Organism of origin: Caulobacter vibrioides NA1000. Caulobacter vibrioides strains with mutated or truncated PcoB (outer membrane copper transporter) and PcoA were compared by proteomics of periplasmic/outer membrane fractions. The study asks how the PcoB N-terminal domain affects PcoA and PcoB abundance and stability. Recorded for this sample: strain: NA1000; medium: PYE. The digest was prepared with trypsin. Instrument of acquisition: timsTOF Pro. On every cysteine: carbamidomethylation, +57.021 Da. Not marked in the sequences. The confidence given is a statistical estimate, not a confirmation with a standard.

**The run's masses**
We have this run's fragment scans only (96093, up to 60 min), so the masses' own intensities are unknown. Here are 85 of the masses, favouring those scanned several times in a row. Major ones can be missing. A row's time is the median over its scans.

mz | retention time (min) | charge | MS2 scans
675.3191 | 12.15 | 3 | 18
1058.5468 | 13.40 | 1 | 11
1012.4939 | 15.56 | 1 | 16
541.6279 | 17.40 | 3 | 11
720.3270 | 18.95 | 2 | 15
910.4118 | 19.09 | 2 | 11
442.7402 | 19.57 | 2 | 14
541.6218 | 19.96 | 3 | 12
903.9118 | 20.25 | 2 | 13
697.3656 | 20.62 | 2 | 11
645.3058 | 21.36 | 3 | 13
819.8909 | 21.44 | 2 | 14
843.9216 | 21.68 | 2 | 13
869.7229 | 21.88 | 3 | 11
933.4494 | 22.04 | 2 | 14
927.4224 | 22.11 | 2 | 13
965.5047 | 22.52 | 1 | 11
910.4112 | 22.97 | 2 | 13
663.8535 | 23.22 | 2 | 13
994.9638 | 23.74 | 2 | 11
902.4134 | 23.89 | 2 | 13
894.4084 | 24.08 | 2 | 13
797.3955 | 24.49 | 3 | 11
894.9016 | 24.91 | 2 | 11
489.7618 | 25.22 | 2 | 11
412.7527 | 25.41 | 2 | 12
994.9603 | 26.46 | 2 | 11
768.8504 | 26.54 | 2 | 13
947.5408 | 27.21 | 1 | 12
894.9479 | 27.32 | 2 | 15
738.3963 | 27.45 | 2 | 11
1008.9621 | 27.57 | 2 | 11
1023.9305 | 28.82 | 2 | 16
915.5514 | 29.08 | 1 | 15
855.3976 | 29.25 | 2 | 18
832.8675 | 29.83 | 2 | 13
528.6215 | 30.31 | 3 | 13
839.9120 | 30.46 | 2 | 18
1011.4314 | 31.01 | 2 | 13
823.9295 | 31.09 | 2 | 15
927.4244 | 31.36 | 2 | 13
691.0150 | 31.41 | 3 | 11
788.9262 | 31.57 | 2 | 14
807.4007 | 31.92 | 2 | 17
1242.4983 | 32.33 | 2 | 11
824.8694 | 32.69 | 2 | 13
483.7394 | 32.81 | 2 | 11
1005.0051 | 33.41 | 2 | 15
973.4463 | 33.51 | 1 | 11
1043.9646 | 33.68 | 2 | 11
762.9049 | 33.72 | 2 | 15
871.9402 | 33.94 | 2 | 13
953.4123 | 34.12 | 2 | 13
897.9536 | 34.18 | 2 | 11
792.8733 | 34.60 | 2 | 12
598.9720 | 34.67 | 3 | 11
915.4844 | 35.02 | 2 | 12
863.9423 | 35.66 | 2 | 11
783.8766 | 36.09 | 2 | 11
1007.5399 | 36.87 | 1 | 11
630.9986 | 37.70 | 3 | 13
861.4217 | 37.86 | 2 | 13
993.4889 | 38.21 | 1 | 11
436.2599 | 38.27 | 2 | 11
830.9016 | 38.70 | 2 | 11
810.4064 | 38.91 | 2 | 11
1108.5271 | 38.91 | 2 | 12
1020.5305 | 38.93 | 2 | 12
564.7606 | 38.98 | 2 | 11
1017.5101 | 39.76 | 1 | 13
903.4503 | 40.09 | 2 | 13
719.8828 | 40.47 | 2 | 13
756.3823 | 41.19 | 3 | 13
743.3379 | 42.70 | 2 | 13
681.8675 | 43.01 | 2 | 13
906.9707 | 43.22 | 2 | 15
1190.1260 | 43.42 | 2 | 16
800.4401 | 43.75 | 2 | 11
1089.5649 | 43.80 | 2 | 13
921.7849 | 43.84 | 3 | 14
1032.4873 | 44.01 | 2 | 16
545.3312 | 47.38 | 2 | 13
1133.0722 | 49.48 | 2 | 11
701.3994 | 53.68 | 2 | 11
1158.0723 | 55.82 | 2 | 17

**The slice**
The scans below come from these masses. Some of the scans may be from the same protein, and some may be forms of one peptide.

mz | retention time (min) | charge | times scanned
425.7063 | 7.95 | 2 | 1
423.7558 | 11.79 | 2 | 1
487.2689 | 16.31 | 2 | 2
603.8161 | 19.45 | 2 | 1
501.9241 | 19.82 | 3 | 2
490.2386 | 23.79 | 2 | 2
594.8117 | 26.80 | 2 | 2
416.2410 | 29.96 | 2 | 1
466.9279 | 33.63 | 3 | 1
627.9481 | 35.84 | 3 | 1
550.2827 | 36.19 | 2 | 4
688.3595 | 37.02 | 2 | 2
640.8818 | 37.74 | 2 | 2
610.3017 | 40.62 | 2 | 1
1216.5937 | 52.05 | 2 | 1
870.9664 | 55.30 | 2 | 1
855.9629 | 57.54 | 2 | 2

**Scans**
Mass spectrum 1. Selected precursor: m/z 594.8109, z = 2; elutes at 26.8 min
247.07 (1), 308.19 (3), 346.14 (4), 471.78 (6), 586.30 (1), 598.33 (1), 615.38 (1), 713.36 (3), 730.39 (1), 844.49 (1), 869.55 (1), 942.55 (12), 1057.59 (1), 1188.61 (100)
Annotated peaks:
  615.38 y5
  308.19 y5²⁺
  730.39 y6
  942.55 y8
  471.78 y8²⁺
  1057.59 y9
  247.07 b2
  346.14 b3
  598.33 y5-NH3
  713.36 y6-NH3
  586.30 p-NH3²⁺
  1188.61 p
Candidate: MDVIDAVNRR 99%

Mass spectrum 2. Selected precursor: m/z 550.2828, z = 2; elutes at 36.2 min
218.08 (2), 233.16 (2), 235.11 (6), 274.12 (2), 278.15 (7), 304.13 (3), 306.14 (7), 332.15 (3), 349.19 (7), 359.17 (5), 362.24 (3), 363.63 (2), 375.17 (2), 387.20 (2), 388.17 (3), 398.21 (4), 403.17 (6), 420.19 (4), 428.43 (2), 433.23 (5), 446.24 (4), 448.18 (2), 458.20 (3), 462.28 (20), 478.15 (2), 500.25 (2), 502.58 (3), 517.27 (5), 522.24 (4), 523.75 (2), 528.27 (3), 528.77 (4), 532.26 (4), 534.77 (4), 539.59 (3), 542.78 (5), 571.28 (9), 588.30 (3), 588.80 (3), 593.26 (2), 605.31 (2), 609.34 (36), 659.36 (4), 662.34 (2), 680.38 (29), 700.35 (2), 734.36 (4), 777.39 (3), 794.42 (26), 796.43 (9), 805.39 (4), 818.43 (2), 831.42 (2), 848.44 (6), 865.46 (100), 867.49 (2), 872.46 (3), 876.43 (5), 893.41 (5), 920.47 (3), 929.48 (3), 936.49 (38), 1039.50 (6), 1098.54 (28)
Annotated peaks:
  278.15 y2
  349.19 y3
  462.28 y4
  609.34 y5
  680.38 y6
  794.42 y7
  865.46 y8
  433.23 y8²⁺
  936.49 y9
  235.11 b2
  306.14 b3
  420.19 b4
  777.39 y7-NH3
  848.44 y8-NH3
  403.17 b4-NH3
  734.36 b7-NH3
  805.39 b8-NH3
  446.24 internal NAFL
Candidate: YAANAFLAMK 99%

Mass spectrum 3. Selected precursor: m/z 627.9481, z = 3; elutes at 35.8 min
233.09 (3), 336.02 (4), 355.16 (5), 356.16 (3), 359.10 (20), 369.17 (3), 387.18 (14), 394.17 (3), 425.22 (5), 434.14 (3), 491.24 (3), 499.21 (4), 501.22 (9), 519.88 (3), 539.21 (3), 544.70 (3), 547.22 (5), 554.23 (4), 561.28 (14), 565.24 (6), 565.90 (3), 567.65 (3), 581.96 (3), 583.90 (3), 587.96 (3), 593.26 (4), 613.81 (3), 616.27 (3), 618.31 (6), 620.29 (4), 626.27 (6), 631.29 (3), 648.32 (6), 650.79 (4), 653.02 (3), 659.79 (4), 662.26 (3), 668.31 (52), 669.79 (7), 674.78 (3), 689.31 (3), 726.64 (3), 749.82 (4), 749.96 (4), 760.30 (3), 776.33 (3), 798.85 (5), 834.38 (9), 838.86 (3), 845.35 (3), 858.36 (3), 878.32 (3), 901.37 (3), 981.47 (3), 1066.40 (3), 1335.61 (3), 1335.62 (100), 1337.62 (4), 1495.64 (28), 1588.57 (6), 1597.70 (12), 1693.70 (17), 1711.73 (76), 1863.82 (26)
Annotated peaks:
  561.28 y4
  648.32 y5
  834.38 y6
  981.47 y7
  491.24 y7²⁺
  1335.62 y10
  668.31 y10²⁺
  1495.64 y11
  798.85 y12²⁺
  1711.73 y13
  387.18 b4
  547.22 b5
  901.37 b8
  631.29 y5-NH3
  659.79 y10-NH3²⁺
  1693.70 y13-H2O
  369.17 b4-H2O
  626.27 b6-H2O
  355.16 internal PQE
Candidate: GLDTCPQEFWSHYNK 99%

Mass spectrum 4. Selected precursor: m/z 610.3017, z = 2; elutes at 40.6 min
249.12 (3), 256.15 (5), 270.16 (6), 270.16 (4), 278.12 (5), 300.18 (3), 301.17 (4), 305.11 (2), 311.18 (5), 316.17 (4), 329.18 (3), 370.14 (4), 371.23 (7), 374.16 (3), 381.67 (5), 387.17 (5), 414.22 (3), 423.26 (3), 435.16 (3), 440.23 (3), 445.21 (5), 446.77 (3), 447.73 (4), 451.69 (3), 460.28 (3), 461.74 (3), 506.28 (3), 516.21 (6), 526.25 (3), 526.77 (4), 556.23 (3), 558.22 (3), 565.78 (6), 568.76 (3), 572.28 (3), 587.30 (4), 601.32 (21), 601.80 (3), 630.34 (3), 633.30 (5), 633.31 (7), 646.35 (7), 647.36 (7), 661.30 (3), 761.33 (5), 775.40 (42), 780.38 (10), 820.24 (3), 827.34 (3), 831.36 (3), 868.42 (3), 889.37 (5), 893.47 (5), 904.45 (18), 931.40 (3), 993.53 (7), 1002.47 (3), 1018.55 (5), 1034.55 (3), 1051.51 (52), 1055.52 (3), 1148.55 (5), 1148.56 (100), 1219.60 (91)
Annotated peaks:
  460.28 y4
  646.35 y5
  775.40 y6
  904.45 y7
  1051.51 y8
  526.25 y8²⁺
  1148.56 y9
  316.17 b3
  445.21 b4
  831.36 b7
  371.23 y3-H2O
  565.78 y9-H2O²⁺
  556.23 b5-H2O
  601.80 p-NH3²⁺
  1219.60 p
  516.21 internal EEWA
Candidate: APFEEWAELK 99%

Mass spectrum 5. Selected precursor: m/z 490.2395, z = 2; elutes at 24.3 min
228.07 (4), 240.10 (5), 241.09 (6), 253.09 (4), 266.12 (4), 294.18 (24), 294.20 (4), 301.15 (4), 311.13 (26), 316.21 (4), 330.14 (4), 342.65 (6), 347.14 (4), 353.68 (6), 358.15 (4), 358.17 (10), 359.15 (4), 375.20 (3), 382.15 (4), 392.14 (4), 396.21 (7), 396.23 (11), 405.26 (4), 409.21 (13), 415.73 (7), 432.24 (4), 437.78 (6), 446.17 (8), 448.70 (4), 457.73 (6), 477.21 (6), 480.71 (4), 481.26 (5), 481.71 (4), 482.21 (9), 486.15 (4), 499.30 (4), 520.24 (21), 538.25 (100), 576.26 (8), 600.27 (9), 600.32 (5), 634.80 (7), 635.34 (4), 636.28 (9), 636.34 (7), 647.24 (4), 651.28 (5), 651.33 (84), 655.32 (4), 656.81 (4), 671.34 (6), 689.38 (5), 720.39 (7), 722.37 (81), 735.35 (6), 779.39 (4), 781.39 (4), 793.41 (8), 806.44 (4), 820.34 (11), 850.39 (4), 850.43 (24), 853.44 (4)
Annotated peaks:
  294.18 y2
  409.21 y3
  538.25 y4
  651.33 y5
  722.37 y6
  793.41 y7
  850.43 y8
  520.24 y4-H2O
  240.10 b3-H2O
  311.13 b4-H2O
  392.14 internal EDF
Candidate: EGAAIEDFK 99%

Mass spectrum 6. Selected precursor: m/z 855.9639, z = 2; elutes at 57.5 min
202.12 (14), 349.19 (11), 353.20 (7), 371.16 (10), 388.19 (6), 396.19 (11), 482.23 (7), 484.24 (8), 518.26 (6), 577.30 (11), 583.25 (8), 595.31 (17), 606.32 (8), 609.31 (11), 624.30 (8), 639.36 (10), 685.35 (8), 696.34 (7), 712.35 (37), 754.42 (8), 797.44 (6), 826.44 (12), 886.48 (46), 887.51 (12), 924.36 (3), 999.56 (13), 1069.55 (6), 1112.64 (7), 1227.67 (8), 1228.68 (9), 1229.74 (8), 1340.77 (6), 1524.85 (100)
Annotated peaks:
  886.48 y9
  999.56 y10
  1112.64 y11
  1227.67 y12
  1340.77 y13
  1524.85 y15
  371.16 b4
  484.24 b5
  712.35 b7
  754.42 y15-NH3²⁺
  1228.68 y12 M+1
Candidate: DAPSLDILPALQAMGAK 90%

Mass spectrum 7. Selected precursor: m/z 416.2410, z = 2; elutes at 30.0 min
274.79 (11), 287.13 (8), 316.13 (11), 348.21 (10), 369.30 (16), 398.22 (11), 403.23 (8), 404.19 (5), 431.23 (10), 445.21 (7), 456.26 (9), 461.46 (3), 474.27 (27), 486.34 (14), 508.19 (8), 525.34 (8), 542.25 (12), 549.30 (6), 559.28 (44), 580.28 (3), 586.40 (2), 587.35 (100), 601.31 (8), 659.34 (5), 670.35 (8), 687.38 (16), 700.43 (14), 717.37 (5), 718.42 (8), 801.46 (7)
Annotated peaks:
  403.23 y3
  474.27 y4
  587.35 y5
  700.43 y6
  456.26 y4-H2O
Candidate: MLLAVER 98%

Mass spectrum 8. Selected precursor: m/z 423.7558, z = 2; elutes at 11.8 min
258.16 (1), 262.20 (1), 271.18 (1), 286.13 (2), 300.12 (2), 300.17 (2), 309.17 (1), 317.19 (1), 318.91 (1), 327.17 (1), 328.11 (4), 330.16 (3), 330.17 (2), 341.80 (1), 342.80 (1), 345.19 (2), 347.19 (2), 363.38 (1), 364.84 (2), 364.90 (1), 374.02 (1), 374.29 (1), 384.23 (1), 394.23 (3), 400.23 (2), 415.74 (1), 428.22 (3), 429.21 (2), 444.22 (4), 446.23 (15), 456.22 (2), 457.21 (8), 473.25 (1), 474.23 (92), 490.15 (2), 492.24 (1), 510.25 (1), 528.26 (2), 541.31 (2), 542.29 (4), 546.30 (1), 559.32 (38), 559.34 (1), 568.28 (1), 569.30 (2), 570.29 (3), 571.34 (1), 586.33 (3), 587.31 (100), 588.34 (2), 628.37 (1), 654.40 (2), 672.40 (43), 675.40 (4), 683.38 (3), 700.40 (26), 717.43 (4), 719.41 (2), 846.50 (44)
Annotated peaks:
  258.16 b2
  345.19 b3
  474.23 b4
  587.31 b5
  700.40 b6
  571.34 y5-H2O
  456.22 b4-H2O
  457.21 b4-NH3
  569.30 b5-H2O
  570.29 b5-NH3
  683.38 b6-NH3
  317.19 a3
  446.23 a4
  559.32 a5
  672.40 a6
  846.50 p
  330.17 internal SEL
Candidate: RTSELIK 90%

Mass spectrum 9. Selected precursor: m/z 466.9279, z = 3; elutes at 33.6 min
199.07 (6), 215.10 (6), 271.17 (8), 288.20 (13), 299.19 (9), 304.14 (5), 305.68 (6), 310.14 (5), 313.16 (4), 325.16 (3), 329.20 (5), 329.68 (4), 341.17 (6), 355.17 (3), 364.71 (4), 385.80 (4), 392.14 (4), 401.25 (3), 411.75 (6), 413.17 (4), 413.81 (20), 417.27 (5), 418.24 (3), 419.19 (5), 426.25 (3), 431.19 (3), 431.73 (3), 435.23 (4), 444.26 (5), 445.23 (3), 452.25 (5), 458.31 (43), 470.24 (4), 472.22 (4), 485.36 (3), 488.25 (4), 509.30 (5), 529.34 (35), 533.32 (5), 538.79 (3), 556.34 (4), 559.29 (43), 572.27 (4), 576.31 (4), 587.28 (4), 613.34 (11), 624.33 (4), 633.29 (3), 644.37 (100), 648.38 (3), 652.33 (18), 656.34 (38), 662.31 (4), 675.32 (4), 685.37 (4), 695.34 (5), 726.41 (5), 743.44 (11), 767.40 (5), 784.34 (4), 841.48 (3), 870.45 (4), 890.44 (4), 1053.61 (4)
Annotated peaks:
  288.20 y2
  458.31 y4
  529.34 y5
  644.37 y6
  743.44 y7
  444.26 b4
  559.29 b5
  656.34 b6
  870.45 b8
  271.17 y2-NH3
  726.41 y7-NH3
  411.75 y8-H2O²⁺
  329.20 b3-H2O
  426.25 b4-H2O
  215.10 internal VD
  310.14 internal PDP
  488.25 internal FKPD
Candidate: AFKPDPVDAGLIR 99%

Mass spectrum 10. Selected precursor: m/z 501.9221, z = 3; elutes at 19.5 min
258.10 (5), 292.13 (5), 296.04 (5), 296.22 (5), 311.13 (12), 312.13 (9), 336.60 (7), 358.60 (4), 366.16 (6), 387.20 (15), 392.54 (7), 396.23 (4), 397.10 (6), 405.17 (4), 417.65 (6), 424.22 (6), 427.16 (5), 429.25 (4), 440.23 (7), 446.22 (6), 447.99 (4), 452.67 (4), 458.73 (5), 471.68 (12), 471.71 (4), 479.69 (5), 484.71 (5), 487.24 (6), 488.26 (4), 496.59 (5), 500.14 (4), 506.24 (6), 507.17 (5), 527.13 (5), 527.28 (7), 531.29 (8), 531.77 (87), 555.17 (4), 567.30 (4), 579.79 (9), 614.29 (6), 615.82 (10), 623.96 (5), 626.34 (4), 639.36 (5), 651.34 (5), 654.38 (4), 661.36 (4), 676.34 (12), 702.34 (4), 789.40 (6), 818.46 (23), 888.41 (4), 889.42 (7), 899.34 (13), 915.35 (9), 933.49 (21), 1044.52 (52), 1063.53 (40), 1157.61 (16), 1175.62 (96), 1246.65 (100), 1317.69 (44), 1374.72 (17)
Against scan 5, the neutral mass is about 524.28 Da heavier. Shifted by that mass: that scan's y2 to 818.46 (y6 here), y3 to 933.49 (y7 here), y5 to 1175.62 (y9 here), y6 to 1246.65 (y10 here), y7 to 1317.69 (y11 here).
Annotated peaks:
  387.20 y3
  818.46 y6
  933.49 y7
  531.77 y8²⁺
  1175.62 y9
  1246.65 y10
  1317.69 y11
  1374.72 y12
  654.38 y5-NH3
  458.73 y7-NH3²⁺
  1044.52 y8-H2O
  1157.61 y9-H2O
  579.79 y9-NH3²⁺
  311.13 b4-H2O
  424.22 b5-H2O
Candidate: EGAAIEDFKRPDR 99%

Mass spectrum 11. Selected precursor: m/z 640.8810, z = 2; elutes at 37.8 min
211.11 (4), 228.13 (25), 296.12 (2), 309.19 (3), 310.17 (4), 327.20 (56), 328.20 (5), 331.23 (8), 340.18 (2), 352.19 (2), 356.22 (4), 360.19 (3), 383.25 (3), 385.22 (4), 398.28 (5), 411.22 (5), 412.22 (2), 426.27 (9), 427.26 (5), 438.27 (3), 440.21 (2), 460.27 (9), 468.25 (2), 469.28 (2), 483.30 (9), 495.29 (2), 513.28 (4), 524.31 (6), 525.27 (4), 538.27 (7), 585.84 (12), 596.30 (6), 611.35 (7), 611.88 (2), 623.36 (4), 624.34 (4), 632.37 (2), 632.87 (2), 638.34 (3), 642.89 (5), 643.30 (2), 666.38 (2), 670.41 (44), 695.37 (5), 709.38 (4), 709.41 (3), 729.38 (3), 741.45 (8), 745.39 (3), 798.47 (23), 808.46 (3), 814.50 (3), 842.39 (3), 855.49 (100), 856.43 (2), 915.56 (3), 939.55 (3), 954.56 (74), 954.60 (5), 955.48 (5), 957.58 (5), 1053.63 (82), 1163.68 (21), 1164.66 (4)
Annotated peaks:
  331.23 y3
  460.27 y4
  670.41 y6
  741.45 y7
  798.47 y8
  855.49 y9
  954.56 y10
  1053.63 y11
  228.13 b2
  327.20 b3
  426.27 b4
  483.30 b5
  611.35 b7
  469.28 y10-NH3²⁺
  1163.68 y12-H2O
  1164.66 y12-NH3
  211.11 b2-NH3
  309.19 b3-H2O
  310.17 b3-NH3
  398.28 a4
  632.37 p-NH3²⁺
  340.18 internal PLE
  411.22 internal APLE
  524.31 internal PLEAL
  632.87 p-NH3²⁺ M+1
Candidate: VQVVGGAPLEALK 99%

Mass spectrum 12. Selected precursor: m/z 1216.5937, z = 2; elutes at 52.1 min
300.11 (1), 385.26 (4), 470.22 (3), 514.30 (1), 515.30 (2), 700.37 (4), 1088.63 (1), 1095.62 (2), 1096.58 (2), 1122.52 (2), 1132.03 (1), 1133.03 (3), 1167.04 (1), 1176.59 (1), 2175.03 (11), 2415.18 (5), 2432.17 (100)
Annotated peaks:
  385.26 y3
  514.30 y4
  700.37 y5
  1095.62 y9
  2175.03 y18
  1167.04 y20²⁺
  470.22 b5
  1122.52 y19-H2O²⁺
  2432.17 p
Candidate: VASPDPTEYDVYPANLWEPLR 90%

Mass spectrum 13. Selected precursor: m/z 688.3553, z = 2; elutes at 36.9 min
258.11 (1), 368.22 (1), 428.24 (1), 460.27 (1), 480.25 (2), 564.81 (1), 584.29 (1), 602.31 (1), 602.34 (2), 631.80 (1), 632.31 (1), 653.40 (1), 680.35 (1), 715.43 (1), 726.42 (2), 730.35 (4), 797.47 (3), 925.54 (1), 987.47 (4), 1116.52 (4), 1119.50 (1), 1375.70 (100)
Annotated peaks:
  460.27 y4
  730.35 b6
  987.47 b8
  1116.52 b9
  584.29 b5-NH3
  1375.70 p
Candidate: RAPFEEWAELK 90%

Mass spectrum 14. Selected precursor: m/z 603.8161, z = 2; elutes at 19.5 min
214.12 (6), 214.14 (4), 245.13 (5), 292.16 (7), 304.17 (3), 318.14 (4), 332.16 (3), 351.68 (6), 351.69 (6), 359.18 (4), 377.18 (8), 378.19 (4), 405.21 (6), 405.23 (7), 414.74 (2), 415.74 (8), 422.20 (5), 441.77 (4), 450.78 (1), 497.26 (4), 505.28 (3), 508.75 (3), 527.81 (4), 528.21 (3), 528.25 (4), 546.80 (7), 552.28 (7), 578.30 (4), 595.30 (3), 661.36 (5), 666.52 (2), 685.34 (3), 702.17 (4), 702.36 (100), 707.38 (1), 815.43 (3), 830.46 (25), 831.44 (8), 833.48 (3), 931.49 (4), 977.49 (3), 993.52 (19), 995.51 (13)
Annotated peaks:
  405.23 y3
  702.36 y6
  351.68 y6²⁺
  830.46 y7
  415.74 y7²⁺
  993.52 y8
  497.26 y8²⁺
  546.80 y9²⁺
  214.12 b2
  377.18 b3
  505.28 b4
  685.34 y6-NH3
  359.18 b3-H2O
  595.30 p-NH3²⁺
  528.25 internal PAEMV
Candidate: NVYKPAEMVR 99%

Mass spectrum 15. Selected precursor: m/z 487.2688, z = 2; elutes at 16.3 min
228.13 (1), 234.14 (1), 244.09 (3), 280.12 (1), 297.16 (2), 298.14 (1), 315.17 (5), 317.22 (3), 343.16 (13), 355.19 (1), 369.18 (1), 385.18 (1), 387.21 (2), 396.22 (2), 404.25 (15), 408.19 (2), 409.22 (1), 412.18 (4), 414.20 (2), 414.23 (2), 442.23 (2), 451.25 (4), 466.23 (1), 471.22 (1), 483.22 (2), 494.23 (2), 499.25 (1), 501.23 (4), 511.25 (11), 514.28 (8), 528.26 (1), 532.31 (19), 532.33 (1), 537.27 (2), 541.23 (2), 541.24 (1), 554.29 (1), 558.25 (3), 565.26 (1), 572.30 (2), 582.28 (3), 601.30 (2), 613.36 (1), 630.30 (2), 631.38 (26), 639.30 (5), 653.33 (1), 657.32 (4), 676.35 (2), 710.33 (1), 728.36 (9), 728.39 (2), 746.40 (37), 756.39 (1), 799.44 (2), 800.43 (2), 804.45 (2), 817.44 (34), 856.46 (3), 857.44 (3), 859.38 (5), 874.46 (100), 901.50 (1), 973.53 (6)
Annotated peaks:
  317.22 y3
  404.25 y4
  532.31 y5
  631.38 y6
  746.40 y7
  817.44 y8
  409.22 y8²⁺
  874.46 y9
  228.13 b3
  343.16 b4
  442.23 b5
  657.32 b7
  756.39 b8
  613.36 y6-H2O
  728.39 y7-H2O
  857.44 y9-NH3
  639.30 b7-H2O
  315.17 a4
  414.23 a5
  973.53 p
  244.09 internal GAD
  414.20 internal ADVQ
Candidate: VGADVQSVAK 99%

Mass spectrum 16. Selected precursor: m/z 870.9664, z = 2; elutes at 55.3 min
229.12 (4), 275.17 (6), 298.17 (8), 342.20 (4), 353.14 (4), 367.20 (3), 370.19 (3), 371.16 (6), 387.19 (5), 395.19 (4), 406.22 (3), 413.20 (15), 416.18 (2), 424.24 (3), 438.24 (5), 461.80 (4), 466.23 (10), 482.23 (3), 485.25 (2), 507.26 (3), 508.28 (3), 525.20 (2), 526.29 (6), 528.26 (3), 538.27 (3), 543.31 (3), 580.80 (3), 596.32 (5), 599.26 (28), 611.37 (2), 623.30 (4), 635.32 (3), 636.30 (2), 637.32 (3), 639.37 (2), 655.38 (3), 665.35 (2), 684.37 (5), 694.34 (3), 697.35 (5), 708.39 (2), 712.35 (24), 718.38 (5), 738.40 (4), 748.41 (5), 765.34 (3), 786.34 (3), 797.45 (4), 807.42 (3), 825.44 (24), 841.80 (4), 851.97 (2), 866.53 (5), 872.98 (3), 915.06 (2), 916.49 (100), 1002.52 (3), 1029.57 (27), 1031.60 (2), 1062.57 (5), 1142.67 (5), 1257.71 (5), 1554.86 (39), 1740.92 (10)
Annotated peaks:
  275.17 y3
  406.22 y4
  507.26 y5
  635.32 y6
  748.41 y7
  916.49 y9
  1029.57 y10
  1142.67 y11
  1257.71 y12
  1554.86 y15
  371.16 b4
  599.26 b6
  712.35 b7
  825.44 b8
  353.14 b4-H2O
  466.23 b5-H2O
  694.34 b7-H2O
  807.42 b8-H2O
  1740.92 p
  229.12 internal LD
  298.17 internal PSL
  342.20 internal LDI
  413.20 internal PSLD
  526.29 internal PSLDI
  639.37 internal PSLDIL
Candidate: DAPSLDILPALQTMGAK 99%

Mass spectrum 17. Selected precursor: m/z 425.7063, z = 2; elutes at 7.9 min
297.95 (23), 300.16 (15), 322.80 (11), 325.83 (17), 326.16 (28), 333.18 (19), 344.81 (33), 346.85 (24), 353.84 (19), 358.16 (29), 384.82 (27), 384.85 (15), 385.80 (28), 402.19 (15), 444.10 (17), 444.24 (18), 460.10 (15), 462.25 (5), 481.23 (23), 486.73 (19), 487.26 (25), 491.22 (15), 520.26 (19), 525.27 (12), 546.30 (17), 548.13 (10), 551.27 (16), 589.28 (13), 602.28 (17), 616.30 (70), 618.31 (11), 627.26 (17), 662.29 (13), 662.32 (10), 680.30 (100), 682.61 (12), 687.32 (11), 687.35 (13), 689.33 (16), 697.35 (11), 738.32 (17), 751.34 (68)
Annotated peaks:
  551.27 y5
  680.30 y6
  751.34 y7
  300.16 b3
  487.26 y5-CH4SO
  616.30 y6-CH4SO
  662.29 y6-H2O
Candidate: VAEAM[Oxidation]GTR 90%

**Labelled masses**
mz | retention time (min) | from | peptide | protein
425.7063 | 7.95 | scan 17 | VAEAM[Oxidation]GTR | UDP-glucose 6-dehydrogenase (A0A0H3C951)
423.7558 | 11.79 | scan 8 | RTSELIK | UDP-glucose 6-dehydrogenase (A0A0H3C951)
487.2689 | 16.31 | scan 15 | VGADVQSVAK | UDP-glucose 6-dehydrogenase (A0A0H3C951)
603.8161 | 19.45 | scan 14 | NVYKPAEMVR | a variant or close relative of UDP-glucose 6-dehydrogenase (A0A0H3C951)
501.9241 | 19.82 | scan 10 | EGAAIEDFKRPDR | UDP-glucose 6-dehydrogenase (A0A0H3C951)
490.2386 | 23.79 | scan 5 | EGAAIEDFK | UDP-glucose 6-dehydrogenase (A0A0H3C951)
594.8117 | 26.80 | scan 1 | MDVIDAVNRR | FMN-binding nitroreductase family enzyme (A0A0H3C5M4)
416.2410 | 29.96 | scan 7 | MLLAVER | FMN-binding nitroreductase family enzyme (A0A0H3C5M4)
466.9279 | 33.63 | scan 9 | AFKPDPVDAGLIR | FMN-binding nitroreductase family enzyme (A0A0H3C5M4)
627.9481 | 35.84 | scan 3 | GLDTCPQEFWSHYNK | FMN-binding nitroreductase family enzyme (A0A0H3C5M4)
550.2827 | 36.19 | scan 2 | YAANAFLAMK | UDP-glucose 6-dehydrogenase (A0A0H3C951)
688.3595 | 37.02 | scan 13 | RAPFEEWAELK | FMN-binding nitroreductase family enzyme (A0A0H3C5M4)
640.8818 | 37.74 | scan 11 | VQVVGGAPLEALK | FMN-binding nitroreductase family enzyme (A0A0H3C5M4)
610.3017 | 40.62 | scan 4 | APFEEWAELK | FMN-binding nitroreductase family enzyme (A0A0H3C5M4)
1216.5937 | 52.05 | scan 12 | VASPDPTEYDVYPANLWEPLR | FMN-binding nitroreductase family enzyme (A0A0H3C5M4)
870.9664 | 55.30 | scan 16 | DAPSLDILPALQTMGAK | a variant or close relative of UDP-glucose 6-dehydrogenase (A0A0H3C951)
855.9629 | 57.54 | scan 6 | DAPSLDILPALQAMGAK | UDP-glucose 6-dehydrogenase (A0A0H3C951)

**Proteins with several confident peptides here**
- Scans 1, 3, 4, 7, 9, 11, 12 and 13: 8 peptides of FMN-binding nitroreductase family enzyme (CCNA_00327, A0A0H3C5M4). These scans cover residues 1-10, 15-27, 47-59, 66-86, 151-172 and 208-218 of its 220 residues.
- Scans 2, 5, 6, 8, 10, 14, 15, 16 and 17: 9 peptides of UDP-glucose 6-dehydrogenase (CCNA_02464, A0A0H3C951) or of its close relatives.